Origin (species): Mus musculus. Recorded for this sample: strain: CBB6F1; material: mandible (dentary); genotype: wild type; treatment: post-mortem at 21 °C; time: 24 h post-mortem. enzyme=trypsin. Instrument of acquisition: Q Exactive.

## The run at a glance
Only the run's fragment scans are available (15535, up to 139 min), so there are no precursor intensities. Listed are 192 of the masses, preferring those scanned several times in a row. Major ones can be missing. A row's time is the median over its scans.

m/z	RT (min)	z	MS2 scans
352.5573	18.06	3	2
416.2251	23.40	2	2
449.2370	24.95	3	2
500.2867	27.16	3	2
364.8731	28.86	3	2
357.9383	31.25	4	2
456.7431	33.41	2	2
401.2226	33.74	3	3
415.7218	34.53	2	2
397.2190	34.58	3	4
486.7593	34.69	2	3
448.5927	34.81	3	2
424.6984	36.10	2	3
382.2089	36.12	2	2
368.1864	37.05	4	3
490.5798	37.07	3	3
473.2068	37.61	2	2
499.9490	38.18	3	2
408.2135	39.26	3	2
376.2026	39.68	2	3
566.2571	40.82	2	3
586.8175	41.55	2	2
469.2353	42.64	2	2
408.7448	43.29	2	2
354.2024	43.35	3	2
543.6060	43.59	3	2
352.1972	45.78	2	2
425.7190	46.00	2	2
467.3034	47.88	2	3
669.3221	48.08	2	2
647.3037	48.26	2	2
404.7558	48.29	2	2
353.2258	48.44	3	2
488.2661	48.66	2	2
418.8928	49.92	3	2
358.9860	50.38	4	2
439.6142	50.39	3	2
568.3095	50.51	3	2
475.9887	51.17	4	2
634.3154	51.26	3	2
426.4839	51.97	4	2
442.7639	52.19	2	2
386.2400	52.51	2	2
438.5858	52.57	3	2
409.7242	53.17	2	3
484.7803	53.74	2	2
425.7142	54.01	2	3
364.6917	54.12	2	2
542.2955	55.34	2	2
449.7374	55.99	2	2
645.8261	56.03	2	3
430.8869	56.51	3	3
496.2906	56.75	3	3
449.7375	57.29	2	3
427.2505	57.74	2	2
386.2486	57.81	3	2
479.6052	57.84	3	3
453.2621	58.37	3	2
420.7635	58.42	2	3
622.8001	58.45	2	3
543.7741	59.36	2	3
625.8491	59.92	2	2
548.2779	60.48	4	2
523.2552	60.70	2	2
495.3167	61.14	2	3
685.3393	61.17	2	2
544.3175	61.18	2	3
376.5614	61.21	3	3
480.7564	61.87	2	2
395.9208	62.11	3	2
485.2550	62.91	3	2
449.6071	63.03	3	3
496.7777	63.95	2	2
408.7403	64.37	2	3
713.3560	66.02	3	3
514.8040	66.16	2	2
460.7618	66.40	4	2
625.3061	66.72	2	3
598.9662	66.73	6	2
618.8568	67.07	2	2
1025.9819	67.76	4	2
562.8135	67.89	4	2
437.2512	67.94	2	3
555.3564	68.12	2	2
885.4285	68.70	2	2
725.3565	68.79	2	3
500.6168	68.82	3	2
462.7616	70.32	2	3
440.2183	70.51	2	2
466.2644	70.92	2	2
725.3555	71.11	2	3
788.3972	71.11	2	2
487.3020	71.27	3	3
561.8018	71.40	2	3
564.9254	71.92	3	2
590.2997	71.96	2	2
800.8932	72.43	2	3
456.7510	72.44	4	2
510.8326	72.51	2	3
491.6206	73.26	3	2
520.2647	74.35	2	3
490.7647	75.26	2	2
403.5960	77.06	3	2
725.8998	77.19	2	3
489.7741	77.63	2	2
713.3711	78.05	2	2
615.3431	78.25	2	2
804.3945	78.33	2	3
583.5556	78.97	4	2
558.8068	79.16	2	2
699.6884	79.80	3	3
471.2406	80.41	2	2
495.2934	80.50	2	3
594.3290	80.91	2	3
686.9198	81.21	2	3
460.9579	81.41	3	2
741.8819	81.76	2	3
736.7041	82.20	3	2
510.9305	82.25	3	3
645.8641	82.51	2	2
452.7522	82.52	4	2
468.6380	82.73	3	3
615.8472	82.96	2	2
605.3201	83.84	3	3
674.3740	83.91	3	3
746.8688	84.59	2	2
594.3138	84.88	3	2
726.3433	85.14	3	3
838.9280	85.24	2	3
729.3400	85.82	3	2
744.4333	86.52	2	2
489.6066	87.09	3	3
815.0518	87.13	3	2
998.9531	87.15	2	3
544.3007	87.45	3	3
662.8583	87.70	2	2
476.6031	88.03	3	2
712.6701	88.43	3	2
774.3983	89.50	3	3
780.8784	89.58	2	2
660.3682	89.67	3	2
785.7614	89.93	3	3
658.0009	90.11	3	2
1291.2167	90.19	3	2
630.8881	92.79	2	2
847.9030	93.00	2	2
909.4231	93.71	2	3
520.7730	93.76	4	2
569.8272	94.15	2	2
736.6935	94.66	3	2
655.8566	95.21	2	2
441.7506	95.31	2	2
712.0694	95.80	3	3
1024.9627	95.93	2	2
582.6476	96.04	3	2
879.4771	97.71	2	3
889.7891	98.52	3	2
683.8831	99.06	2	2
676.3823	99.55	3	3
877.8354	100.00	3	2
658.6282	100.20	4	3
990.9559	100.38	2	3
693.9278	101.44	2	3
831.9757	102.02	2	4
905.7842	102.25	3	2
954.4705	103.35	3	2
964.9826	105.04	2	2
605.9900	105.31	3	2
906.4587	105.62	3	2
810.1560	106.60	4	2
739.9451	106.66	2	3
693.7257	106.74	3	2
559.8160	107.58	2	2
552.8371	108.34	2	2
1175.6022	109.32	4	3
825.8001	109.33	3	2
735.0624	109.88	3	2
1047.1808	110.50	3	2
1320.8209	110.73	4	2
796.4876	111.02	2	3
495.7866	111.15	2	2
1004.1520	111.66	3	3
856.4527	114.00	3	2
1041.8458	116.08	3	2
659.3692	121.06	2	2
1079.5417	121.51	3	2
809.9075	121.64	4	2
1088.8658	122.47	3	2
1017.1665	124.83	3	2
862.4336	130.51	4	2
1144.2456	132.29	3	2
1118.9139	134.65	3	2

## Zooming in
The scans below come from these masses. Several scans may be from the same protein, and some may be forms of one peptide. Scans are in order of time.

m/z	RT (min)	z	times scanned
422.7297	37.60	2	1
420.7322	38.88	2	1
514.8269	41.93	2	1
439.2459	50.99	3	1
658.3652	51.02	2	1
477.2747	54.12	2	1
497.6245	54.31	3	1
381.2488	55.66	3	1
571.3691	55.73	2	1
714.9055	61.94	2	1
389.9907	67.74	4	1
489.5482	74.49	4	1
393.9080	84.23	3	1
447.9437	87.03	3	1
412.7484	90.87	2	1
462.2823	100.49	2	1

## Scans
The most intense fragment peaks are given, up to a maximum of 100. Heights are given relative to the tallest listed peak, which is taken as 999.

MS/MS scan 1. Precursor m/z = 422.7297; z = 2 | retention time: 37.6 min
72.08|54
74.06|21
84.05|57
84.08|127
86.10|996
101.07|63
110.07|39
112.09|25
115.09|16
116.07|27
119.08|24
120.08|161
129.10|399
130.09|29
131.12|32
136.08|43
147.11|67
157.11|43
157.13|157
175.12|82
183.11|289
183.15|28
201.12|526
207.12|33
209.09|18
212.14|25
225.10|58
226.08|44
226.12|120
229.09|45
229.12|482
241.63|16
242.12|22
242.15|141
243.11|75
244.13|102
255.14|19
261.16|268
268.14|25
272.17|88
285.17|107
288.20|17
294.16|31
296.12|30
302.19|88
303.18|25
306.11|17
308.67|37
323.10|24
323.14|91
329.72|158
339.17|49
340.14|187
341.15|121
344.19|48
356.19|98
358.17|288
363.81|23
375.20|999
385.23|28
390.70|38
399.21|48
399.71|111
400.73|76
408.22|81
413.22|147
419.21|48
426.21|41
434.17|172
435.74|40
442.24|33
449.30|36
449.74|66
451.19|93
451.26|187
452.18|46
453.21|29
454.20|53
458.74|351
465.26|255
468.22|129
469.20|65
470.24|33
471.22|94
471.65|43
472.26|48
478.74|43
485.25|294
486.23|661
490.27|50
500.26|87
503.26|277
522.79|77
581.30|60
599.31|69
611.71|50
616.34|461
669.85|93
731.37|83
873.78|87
Proposed peptide: LDLQNNK (99%)
Protein: Decorin (Dcn, P28654)
What each peak is:
147.11 y1
261.16 y2
375.20 y3
503.26 y4
616.34 y5
308.67 y5^2
731.37 y6
229.12 b2
129.10 y1-18
130.09 y1-17
244.13 y2-17
358.17 y3-17
485.25 y4-18
486.23 y4-17
599.31 y5-17
201.12 a2
229.09 NN internal
242.15 LQ internal
243.11 QN internal
356.19 LQN internal
471.22 DLQN internal
84.05 Q-17 immonium
84.08 K-17 immonium
86.10 L/I immonium
101.07 Q immonium

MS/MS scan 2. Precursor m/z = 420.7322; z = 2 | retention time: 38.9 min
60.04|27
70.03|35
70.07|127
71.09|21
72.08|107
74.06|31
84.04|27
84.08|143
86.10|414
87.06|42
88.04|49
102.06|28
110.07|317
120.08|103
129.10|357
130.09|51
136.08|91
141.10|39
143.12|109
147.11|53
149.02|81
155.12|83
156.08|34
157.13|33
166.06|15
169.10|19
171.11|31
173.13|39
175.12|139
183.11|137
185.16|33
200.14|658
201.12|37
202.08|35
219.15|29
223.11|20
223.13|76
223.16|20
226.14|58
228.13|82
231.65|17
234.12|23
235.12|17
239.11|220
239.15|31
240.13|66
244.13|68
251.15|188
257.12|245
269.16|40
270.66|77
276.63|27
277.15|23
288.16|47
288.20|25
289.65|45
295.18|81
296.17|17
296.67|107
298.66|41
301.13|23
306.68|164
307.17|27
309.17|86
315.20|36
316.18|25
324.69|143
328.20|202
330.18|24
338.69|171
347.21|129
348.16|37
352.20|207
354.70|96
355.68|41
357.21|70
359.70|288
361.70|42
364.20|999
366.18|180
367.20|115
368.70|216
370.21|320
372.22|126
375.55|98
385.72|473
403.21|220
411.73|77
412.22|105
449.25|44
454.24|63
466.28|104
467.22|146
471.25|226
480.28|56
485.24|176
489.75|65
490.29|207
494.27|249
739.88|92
Proposed peptide: NLKDLHT (90%)
Protein: Decorin (Dcn, P28654)
What each peak is:
257.12 y2
370.21 y3
485.24 y4
307.17 y5^2
228.13 b2
471.25 b4
102.06 y1-18
239.11 y2-18
352.20 y3-18
467.22 y4-18
298.66 y5-17^2
354.70 y6-18^2
87.06 a1
200.14 a2
411.73 precursor-18^2
412.22 precursor-17^2
357.21 LKD internal
366.18 DLH internal
494.27 KDLH internal
74.06 T immonium
84.08 K-17 immonium
86.10 L/I immonium
88.04 D immonium
110.07 H immonium

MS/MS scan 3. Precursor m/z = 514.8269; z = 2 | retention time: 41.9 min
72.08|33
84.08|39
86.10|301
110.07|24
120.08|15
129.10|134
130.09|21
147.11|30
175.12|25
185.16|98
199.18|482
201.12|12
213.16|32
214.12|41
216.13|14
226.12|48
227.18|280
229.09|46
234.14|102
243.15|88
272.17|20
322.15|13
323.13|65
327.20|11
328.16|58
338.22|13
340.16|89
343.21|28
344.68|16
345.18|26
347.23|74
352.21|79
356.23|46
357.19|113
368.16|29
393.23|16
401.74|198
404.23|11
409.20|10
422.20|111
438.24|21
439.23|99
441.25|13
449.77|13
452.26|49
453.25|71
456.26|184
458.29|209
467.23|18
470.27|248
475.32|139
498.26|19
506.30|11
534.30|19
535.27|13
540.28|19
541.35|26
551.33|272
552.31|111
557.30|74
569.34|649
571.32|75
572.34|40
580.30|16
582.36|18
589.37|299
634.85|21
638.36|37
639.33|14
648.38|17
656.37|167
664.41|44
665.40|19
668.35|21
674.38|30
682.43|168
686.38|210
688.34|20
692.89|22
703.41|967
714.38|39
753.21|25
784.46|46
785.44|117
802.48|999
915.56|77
Proposed peptide: ILVNNKISK (99%)
Protein: Decorin (Dcn, P28654)
What each peak is:
147.11 y1
234.14 y2
347.23 y3
475.32 y4
589.37 y5
703.41 y6
352.21 y6^2
802.48 y7
401.74 y7^2
915.56 y8
458.29 y8^2
227.18 b2
682.43 b6
129.10 y1-18
130.09 y1-17
216.13 y2-18
572.34 y5-17
686.38 y6-17
784.46 y7-18
785.44 y7-17
393.23 y7-17^2
449.77 y8-17^2
665.40 b6-17
199.18 a2
185.16 LV-28 internal
201.12 IS internal
213.16 LV internal
214.12 VN internal
229.09 NN internal
243.15 NK internal
327.20 LVN internal
328.16 VNN internal
356.23 NKI internal
357.19 NNK internal
441.25 LVNN internal
456.26 VNNK internal
470.27 NNKI internal
72.08 V immonium
84.08 K-17 immonium
86.10 L/I immonium

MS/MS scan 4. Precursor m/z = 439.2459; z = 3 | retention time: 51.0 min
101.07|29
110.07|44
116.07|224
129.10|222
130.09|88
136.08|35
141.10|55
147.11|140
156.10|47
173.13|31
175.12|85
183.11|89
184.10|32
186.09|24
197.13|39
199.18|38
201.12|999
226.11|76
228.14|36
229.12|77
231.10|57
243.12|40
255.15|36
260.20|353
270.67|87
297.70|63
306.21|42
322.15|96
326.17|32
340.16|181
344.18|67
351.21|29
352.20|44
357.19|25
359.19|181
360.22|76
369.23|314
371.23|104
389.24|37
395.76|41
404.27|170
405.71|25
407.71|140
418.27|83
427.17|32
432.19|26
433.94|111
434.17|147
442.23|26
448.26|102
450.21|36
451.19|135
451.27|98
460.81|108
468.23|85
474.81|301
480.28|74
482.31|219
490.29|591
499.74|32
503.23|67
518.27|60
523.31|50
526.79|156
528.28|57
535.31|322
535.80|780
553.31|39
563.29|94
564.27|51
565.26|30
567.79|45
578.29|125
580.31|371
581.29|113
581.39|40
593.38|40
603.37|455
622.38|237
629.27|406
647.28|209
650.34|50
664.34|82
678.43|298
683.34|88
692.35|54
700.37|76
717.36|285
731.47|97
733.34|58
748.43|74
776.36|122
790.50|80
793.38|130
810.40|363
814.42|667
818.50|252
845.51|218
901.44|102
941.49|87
Proposed peptide: DLQNNKITEIK (99%)
Protein: Decorin (Dcn, P28654)
What each peak is:
147.11 y1
260.20 y2
389.24 y3
490.29 y4
603.37 y5
731.47 y6
845.51 y7
480.28 y8^2
229.12 b2
357.19 b6^2
129.10 y1-18
130.09 y1-17
371.23 y3-18
535.31 y9-18^2
535.80 y9-17^2
201.12 a2
326.17 ITE-18 internal
344.18 ITE internal
101.07 Q immonium

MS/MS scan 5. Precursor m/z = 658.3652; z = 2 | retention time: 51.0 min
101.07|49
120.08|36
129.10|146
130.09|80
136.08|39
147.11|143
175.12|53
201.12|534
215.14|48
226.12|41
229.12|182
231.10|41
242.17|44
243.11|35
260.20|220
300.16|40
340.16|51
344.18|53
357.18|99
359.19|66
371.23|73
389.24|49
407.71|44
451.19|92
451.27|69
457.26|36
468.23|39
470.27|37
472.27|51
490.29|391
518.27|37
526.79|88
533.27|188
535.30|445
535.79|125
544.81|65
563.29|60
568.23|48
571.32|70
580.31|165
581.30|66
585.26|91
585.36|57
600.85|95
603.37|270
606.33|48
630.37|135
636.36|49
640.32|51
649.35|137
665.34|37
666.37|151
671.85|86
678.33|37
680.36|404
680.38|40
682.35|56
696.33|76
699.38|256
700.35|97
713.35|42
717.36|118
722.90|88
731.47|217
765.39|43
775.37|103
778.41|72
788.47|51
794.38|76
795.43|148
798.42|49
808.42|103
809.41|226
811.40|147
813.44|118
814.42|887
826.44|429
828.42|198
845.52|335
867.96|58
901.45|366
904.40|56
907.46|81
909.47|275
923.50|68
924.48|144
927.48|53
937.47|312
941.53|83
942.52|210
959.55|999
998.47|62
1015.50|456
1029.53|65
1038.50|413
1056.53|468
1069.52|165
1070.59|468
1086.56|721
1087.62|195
Same neutral mass as scan 4, in a different charge state and at about the same time. The peaks in common include scan 4's b2, y1, y2, y3, y4, y5, y6 and y7.
Proposed peptide: DLQNNKITEIK (99%)
Protein: Decorin (Dcn, P28654)
What each peak is:
147.11 y1
260.20 y2
389.24 y3
490.29 y4
603.37 y5
731.47 y6
845.52 y7
959.55 y8
1087.62 y9
600.85 y10^2
229.12 b2
357.18 b3
585.26 b5
713.35 b6
826.44 b7
927.48 b8
1056.53 b9
129.10 y1-18
130.09 y1-17
371.23 y3-18
472.27 y4-18
585.36 y5-18
941.53 y8-18
942.52 y8-17
1070.59 y9-17
535.30 y9-18^2
535.79 y9-17^2
340.16 b3-17
568.23 b5-17
696.33 b6-17
808.42 b7-18
809.41 b7-17
909.47 b8-18
201.12 a2
649.35 precursor-18^2
215.14 IT internal
231.10 TE internal
243.11 QN internal
344.18 ITE internal
457.26 ITEI internal
470.27 NNKI internal
101.07 Q immonium

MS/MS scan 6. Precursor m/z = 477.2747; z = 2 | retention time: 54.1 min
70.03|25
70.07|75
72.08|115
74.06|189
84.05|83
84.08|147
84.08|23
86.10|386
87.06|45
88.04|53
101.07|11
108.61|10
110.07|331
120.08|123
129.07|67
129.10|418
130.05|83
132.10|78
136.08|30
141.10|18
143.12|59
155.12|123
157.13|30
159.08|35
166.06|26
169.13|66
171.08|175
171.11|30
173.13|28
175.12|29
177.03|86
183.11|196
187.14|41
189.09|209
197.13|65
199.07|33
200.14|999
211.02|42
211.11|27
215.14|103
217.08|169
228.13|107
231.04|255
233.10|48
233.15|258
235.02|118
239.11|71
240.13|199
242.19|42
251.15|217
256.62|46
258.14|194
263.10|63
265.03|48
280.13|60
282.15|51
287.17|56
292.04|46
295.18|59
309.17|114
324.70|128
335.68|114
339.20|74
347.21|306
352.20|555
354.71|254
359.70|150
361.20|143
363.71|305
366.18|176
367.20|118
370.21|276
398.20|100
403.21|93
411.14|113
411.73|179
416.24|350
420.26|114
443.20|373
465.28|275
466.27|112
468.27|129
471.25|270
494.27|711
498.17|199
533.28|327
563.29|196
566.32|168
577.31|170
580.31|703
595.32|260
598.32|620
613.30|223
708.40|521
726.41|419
Relative to scan 2, this peptide measures about 113.09 Da heavier. Shared peaks include that scan's b2 and b4. Shifted by that mass, divided by the ion's charge: that scan's y2 to 370.21 (y3 here), y4 to 598.32 (y5 here), y5^2 to 363.71 (y6^2 here).
Proposed peptide: NLKDLHTL (99%)
Protein: Decorin (Dcn, P28654)
What each peak is:
132.10 y1
233.15 y2
370.21 y3
598.32 y5
726.41 y6
363.71 y6^2
420.26 y7^2
228.13 b2
471.25 b4
361.20 b6^2
411.73 b7^2
215.14 y2-18
352.20 y3-18
465.28 y4-18
580.31 y5-18
708.40 y6-18
354.71 y6-18^2
211.11 b2-17
339.20 b3-17
403.21 b7-17^2
87.06 a1
200.14 a2
468.27 precursor-18^2
239.11 HT internal
242.19 LK internal
251.15 LH internal
366.18 DLH internal
494.27 KDLH internal
74.06 T immonium
84.08 K-17 immonium
86.10 L/I immonium
88.04 D immonium
110.07 H immonium

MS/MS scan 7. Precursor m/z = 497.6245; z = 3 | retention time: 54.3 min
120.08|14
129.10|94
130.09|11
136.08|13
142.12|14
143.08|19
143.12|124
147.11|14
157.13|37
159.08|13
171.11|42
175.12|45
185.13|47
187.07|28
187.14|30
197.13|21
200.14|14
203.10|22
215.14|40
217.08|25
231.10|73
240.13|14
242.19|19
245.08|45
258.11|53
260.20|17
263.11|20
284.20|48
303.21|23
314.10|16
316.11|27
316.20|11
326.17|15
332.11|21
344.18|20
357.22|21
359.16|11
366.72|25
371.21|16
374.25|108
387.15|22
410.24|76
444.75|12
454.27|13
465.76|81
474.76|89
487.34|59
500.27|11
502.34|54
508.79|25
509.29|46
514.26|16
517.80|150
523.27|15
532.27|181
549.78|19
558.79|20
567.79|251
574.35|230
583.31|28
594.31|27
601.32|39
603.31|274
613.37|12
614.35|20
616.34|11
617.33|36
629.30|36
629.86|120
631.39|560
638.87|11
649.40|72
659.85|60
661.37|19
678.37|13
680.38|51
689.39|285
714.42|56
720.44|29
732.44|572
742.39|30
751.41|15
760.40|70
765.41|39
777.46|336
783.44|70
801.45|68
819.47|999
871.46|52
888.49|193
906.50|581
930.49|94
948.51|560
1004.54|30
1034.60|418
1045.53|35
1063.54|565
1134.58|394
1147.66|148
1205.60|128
Proposed peptide: ITEIKEGAFKNLK (99%)
Protein: Decorin (Dcn, P28654)
What each peak is:
147.11 y1
260.20 y2
502.34 y4
649.40 y5
720.44 y6
777.46 y7
906.50 y8
1034.60 y9
517.80 y9^2
638.87 y11^2
689.39 y12^2
215.14 b2
344.18 b3
616.34 b11^2
129.10 y1-18
130.09 y1-17
242.19 y2-18
357.22 y3-17
888.49 y8-18
444.75 y8-18^2
508.79 y9-18^2
509.29 y9-17^2
629.86 y11-18^2
680.38 y12-18^2
197.13 b2-18
326.17 b3-18
187.14 a2
258.11 EGA internal
500.27 EIKE internal
120.08 F immonium
Probably co-isolated: GILAADESTGSIAKR [z=3] - b2 171.11, y1 175.12, b3 284.20, y2 303.21, y4 487.34, y6 631.39, y7 732.44, y8 819.47, y9 948.51, y10 1063.54, y11 1134.58

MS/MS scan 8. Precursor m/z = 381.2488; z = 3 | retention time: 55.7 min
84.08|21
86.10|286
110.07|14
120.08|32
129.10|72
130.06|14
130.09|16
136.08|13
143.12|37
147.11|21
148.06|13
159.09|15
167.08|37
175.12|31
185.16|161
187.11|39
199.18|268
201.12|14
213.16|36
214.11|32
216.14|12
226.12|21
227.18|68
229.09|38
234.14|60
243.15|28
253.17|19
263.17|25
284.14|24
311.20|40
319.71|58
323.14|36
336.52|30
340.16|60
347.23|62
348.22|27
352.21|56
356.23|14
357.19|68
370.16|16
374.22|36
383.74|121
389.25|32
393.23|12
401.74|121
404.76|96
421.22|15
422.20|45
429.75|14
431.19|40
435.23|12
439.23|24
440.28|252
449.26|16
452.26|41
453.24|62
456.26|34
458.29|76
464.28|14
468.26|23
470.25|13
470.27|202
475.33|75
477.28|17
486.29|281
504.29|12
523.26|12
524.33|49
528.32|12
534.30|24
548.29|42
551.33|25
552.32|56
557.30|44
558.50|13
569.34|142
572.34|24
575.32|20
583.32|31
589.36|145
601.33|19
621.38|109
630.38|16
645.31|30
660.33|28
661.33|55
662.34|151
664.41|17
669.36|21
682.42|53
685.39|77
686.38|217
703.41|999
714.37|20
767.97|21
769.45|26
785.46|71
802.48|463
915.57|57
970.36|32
Against scan 3, the neutral mass is about 113.09 Da heavier. The peaks in common include scan 3's y4, y5, y6, y6^2, y7, y7^2, y8 and y8^2.
Proposed peptide: LILVNNKISK (99%)
Protein: Decorin (Dcn, P28654)
What each peak is:
147.11 y1
234.14 y2
347.23 y3
475.33 y4
589.36 y5
703.41 y6
352.21 y6^2
802.48 y7
401.74 y7^2
915.57 y8
458.29 y8^2
227.18 b2
129.10 y1-18
130.09 y1-17
216.14 y2-18
572.34 y5-17
685.39 y6-18
686.38 y6-17
785.46 y7-17
393.23 y7-17^2
389.25 b7-18^2
199.18 a2
185.16 LV-28 internal
201.12 IS internal
213.16 LV internal
229.09 NN internal
243.15 NK internal
356.23 NKI internal
357.19 NNK internal
456.26 VNNK internal
470.27 NNKI internal
86.10 L/I immonium

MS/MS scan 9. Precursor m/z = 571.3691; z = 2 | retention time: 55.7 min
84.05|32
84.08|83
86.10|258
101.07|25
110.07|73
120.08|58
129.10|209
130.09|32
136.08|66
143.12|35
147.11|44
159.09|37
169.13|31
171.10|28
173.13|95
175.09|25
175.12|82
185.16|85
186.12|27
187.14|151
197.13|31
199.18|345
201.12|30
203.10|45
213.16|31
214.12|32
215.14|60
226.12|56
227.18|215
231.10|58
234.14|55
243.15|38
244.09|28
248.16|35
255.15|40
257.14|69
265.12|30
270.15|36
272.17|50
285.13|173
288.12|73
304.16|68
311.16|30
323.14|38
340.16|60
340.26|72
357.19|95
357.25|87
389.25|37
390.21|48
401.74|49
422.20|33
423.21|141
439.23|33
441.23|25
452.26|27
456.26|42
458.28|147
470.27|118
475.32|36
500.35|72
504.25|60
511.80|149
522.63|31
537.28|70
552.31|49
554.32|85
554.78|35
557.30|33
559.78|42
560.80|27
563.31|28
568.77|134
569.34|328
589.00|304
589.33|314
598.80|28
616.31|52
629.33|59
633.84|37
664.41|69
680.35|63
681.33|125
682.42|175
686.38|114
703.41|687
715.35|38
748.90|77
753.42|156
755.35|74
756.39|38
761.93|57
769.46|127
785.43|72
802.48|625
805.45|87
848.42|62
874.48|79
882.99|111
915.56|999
Same neutral mass as scan 8, in a different charge state and at about the same time. Shared peaks include scan 8's y1, y2, y4, y6, y7, y7^2, y8 and y8^2.
Proposed peptide: LILVNNKISK (99%)
Protein: Decorin (Dcn, P28654)
What each peak is:
147.11 y1
234.14 y2
475.32 y4
703.41 y6
802.48 y7
401.74 y7^2
915.56 y8
458.28 y8^2
227.18 b2
340.26 b3
129.10 y1-18
130.09 y1-17
686.38 y6-17
389.25 b7-18^2
199.18 a2
357.19 NNK internal
456.26 VNNK internal
470.27 NNKI internal
84.08 K-17 immonium
86.10 L/I immonium

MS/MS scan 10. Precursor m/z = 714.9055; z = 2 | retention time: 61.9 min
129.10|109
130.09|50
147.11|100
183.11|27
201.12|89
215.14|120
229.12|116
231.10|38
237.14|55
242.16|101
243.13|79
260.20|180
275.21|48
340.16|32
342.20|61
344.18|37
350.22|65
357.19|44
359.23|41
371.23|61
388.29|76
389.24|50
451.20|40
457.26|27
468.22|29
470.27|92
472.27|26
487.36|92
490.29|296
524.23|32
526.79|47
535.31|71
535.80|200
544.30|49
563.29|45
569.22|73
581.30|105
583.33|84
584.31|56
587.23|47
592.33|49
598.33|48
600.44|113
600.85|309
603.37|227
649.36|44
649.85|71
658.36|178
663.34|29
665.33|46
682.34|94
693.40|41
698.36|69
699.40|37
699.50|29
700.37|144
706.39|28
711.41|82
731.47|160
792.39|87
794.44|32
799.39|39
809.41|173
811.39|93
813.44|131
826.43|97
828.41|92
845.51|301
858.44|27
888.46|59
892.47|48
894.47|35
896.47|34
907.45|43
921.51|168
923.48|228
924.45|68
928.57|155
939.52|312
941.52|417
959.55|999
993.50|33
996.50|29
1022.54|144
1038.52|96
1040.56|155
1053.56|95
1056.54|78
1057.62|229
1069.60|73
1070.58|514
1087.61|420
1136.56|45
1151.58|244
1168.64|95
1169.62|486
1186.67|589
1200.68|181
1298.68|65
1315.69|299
Against scan 4, this peptide measures about 113.08 Da heavier. Shared peaks include that scan's y1, y2, y3, y4, y5, y6 and y7. Shifted by that mass: that scan's b2 to 342.20 (b3 here).
Proposed peptide: LDLQNNKITEIK (99%)
Protein: Decorin (Dcn, P28654)
What each peak is:
147.11 y1
260.20 y2
389.24 y3
490.29 y4
603.37 y5
731.47 y6
845.51 y7
959.55 y8
1087.61 y9
544.30 y9^2
1200.68 y10
600.85 y10^2
658.36 y11^2
229.12 b2
342.20 b3
584.31 b5
826.43 b7
939.52 b8
470.27 b8^2
1040.56 b9
1169.62 b10
129.10 y1-18
130.09 y1-17
371.23 y3-18
472.27 y4-18
1069.60 y9-18
1070.58 y9-17
535.31 y9-18^2
535.80 y9-17^2
592.33 y10-17^2
1298.68 y11-17
649.36 y11-18^2
649.85 y11-17^2
809.41 b7-17
921.51 b8-18
201.12 a2
706.39 precursor-17^2
215.14 IT internal
231.10 TE internal
243.13 EI internal
344.18 ITE internal
357.19 NNK internal
457.26 ITEI internal

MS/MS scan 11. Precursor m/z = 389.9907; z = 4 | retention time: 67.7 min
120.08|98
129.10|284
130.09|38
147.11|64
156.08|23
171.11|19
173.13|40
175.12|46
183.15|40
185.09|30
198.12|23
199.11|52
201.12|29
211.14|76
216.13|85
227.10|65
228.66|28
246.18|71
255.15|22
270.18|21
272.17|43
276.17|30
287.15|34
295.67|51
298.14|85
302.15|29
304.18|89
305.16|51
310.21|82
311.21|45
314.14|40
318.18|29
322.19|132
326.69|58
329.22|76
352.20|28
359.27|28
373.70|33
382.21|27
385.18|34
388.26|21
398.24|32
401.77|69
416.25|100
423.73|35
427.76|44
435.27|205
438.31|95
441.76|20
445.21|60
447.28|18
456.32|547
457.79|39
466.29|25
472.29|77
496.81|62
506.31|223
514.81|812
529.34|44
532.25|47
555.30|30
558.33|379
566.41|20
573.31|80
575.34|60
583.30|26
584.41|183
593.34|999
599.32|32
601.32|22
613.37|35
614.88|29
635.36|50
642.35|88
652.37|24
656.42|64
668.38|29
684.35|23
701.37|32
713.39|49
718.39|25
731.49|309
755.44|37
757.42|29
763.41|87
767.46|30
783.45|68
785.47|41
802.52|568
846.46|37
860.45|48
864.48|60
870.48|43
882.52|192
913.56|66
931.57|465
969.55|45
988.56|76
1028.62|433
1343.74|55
Proposed peptide: ISKISPEAFKPLVK (99%)
Protein: Decorin (Dcn, P28654)
What each peak is:
147.11 y1
246.18 y2
359.27 y3
456.32 y4
228.66 y4^2
584.41 y5
731.49 y6
802.52 y7
401.77 y7^2
931.57 y8
466.29 y8^2
1028.62 y9
514.81 y9^2
558.33 y10^2
614.88 y11^2
201.12 b2
329.22 b3
529.34 b5
755.44 b7
129.10 y1-18
130.09 y1-17
438.31 y4-18
913.56 y8-18
311.21 b3-18
173.13 a2
183.15 PL-28 internal
185.09 SP internal
198.12 SK-18 internal
199.11 PE-28 internal
211.14 PL internal
216.13 SK internal
227.10 PE internal
276.17 FK internal
298.14 PEA internal
310.21 PLV internal
314.14 SPE internal
385.18 SPEA internal
416.25 SKIS internal
445.21 PEAF internal
120.08 F immonium
Probably co-isolated: KKGSSFQTVSALFR [z=4] - y1 175.12, y2 322.19, y3 435.27, y4 506.31, y5 593.34, b7 763.41

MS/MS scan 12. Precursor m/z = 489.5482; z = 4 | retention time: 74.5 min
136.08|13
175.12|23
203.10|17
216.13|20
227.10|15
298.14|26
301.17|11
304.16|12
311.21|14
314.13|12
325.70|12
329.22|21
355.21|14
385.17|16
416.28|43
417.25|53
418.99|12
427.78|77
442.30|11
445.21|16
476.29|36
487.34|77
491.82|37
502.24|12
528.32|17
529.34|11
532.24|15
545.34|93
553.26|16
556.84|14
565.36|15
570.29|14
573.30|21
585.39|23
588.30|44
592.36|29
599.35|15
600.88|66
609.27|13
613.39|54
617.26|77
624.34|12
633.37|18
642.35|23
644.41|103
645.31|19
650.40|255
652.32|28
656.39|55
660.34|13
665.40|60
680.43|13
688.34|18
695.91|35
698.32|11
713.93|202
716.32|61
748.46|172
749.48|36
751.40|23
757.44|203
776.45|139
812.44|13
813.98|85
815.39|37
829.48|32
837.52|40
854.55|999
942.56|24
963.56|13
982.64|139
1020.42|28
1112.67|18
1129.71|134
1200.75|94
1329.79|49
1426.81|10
Compared with scan 11, this peptide measures about 398.23 Da heavier. Shared peaks include scan 11's b3 and b5. Shifted by that mass, divided by the ion's charge: scan 11's y1 to 545.34 (y4 here), y2 to 644.41 (y5 here), y4 to 854.55 (y7 here), y4^2 to 427.78 (y7^2 here), y5 to 982.64 (y8 here).
Proposed peptide: ISKISPEAFKPLVKLER (99%)
Protein: Decorin (Dcn, P28654)
What each peak is:
175.12 y1
304.16 y2
417.25 y3
545.34 y4
644.41 y5
854.55 y7
427.78 y7^2
982.64 y8
491.82 y8^2
1129.71 y9
565.36 y9^2
1200.75 y10
600.88 y10^2
1329.79 y11
665.40 y11^2
713.93 y12^2
476.29 y12^3
757.44 y13^2
813.98 y14^2
329.22 b3
442.30 b4
529.34 b5
656.39 b12^2
528.32 y4-17
837.52 y7-17
592.36 y10-17^2
311.21 b3-18
216.13 SK internal
227.10 PE internal
298.14 PEA internal
314.13 SPE internal
385.17 SPEA internal
445.21 PEAF internal
573.30 PEAFK internal
680.43 PLVKLE internal

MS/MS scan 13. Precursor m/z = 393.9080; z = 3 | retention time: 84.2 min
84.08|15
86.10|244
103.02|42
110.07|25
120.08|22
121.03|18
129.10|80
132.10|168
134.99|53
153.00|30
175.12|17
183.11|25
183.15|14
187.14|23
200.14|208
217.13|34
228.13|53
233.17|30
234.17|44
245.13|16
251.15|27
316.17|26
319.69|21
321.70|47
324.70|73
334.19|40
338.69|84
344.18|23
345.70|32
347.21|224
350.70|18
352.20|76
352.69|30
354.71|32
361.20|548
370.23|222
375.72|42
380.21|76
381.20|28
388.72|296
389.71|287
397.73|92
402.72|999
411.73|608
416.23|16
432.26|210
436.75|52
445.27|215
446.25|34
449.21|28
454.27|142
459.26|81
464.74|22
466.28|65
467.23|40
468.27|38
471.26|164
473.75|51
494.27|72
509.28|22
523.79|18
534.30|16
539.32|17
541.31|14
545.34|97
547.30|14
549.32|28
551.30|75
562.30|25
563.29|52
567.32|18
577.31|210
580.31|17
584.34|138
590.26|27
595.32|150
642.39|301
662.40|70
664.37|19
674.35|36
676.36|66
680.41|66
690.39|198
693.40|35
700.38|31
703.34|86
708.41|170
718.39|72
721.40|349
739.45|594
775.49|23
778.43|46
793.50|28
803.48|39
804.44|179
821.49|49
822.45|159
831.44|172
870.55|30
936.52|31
Against scan 6, this peptide measures about 226.17 Da heavier. Recurring here: that scan's b2, b4, b6^2, b7^2 and y1.
Proposed peptide: NLKDLHTLIL (99%)
Protein: Decorin (Dcn, P28654)
What each peak is:
132.10 y1
228.13 b2
471.26 b4
584.34 b5
721.40 b6
361.20 b6^2
822.45 b7
411.73 b7^2
468.27 b8^2
567.32 b5-17
352.20 b6-18^2
352.69 b6-17^2
804.44 b7-18
402.72 b7-18^2
459.26 b8-18^2
200.14 a2
693.40 a6
251.15 LH internal
467.23 DLHT internal
494.27 KDLH internal
84.08 K-17 immonium
86.10 L/I immonium
110.07 H immonium

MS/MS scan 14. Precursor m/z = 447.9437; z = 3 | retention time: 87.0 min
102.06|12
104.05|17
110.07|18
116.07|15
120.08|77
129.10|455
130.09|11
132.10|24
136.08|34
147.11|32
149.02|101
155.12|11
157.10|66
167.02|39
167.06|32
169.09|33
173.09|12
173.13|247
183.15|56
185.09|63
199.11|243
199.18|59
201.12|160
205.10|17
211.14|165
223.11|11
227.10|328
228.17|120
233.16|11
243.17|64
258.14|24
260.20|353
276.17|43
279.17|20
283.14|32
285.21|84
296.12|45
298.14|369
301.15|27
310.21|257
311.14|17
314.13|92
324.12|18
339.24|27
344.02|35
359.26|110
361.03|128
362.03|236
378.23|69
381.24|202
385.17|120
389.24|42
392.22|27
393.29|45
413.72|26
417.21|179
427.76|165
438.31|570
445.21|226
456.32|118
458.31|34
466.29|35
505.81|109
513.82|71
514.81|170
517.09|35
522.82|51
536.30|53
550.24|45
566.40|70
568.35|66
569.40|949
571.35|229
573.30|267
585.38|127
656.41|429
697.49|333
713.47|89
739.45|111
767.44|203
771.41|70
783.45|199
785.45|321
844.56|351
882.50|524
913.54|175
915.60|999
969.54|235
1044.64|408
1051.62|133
Proposed peptide: ISPEAFKPLVKL (99%)
Protein: Decorin (Dcn, P28654)
What each peak is:
132.10 y1
260.20 y2
359.26 y3
569.40 y5
285.21 y5^2
697.49 y6
844.56 y7
915.60 y8
458.31 y8^2
1044.64 y9
522.82 y9^2
571.35 y10^2
381.24 y10^3
201.12 b2
243.17 y2-17
513.82 y9-18^2
173.13 a2
296.12 SPE-18 internal
298.14 PEA internal
310.21 PLV internal
314.13 SPE internal
339.24 KPL internal
385.17 SPEA internal
438.31 KPLV internal
445.21 PEAF internal
573.30 PEAFK internal
102.06 E immonium
120.08 F immonium

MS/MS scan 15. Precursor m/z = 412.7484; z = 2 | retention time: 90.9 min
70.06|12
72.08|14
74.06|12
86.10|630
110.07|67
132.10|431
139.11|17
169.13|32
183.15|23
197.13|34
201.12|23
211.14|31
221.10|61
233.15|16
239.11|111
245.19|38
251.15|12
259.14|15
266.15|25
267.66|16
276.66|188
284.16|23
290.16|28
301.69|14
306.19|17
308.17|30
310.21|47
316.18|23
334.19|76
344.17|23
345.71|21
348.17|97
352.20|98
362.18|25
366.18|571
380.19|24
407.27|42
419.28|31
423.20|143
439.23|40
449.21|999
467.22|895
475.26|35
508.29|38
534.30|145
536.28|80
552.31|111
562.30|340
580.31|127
Compared with scan 13, the neutral mass is about 355.22 Da lighter. Recurring here: scan 13's y1. Moved by the same mass: scan 13's b6 to 366.18 (b3 here), b7 to 467.22 (b4 here).
Proposed peptide: DLHTLIL (90%)
Protein: Decorin (Dcn, P28654)
What each peak is:
132.10 y1
245.19 y2
366.18 b3
467.22 b4
580.31 b5
348.17 b3-18
449.21 b4-18
562.30 b5-18
201.12 a2
439.23 a4
552.31 a5
221.10 HT-18 internal
239.11 HT internal
251.15 LH internal
334.19 LHT-18 internal
352.20 LHT internal
74.06 T immonium
86.10 L/I immonium
110.07 H immonium

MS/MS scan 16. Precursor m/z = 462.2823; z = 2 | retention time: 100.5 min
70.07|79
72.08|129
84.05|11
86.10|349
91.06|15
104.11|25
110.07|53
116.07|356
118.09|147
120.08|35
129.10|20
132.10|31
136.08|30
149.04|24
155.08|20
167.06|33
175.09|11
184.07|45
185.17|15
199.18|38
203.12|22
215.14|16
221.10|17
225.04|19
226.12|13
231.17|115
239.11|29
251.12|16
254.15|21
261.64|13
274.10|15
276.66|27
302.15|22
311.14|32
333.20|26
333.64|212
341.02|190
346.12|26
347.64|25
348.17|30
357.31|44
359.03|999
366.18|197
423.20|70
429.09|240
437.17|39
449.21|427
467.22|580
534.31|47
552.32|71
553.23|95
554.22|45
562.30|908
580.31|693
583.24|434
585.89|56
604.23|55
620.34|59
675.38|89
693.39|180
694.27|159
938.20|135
Compared with scan 15, the neutral mass is about 99.07 Da heavier. The peaks in common include scan 15's b3, b4 and b5. Moved by the same mass: scan 15's y1 to 231.17 (y2 here).
Proposed peptide: DLHTLILV (98%)
Protein: Decorin (Dcn, P28654)
What each peak is:
118.09 y1
231.17 y2
366.18 b3
467.22 b4
580.31 b5
693.39 b6
348.17 b3-18
449.21 b4-18
562.30 b5-18
675.38 b6-18
552.32 a5
215.14 TL internal
221.10 HT-18 internal
239.11 HT internal
72.08 V immonium
86.10 L/I immonium
110.07 H immonium

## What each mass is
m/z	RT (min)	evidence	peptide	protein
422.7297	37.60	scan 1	LDLQNNK	Dcn
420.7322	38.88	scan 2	NLKDLHT	Dcn
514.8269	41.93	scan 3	ILVNNKISK	Dcn
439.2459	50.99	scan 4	DLQNNKITEIK	Dcn
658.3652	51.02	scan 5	DLQNNKITEIK	Dcn
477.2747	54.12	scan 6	NLKDLHTL	Dcn
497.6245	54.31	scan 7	ITEIKEGAFKNLK	Dcn
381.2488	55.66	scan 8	LILVNNKISK	Dcn
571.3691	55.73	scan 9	LILVNNKISK	Dcn
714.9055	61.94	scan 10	LDLQNNKITEIK	Dcn
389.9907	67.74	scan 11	ISKISPEAFKPLVK	Dcn
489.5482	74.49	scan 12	ISKISPEAFKPLVKLER	Dcn
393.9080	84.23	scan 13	NLKDLHTLIL	Dcn
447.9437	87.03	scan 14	ISPEAFKPLVKL	Dcn
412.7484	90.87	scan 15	DLHTLIL	Dcn
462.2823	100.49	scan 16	DLHTLILV	Dcn

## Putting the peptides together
- Scans 1, 2, 3, 4, 5, 6, 7, 8, 9, 10, 11, 12, 13, 14, 15 and 16: 14 peptides of Decorin (Dcn, P28654). These scans cover residues 81-128 of its 354 residues.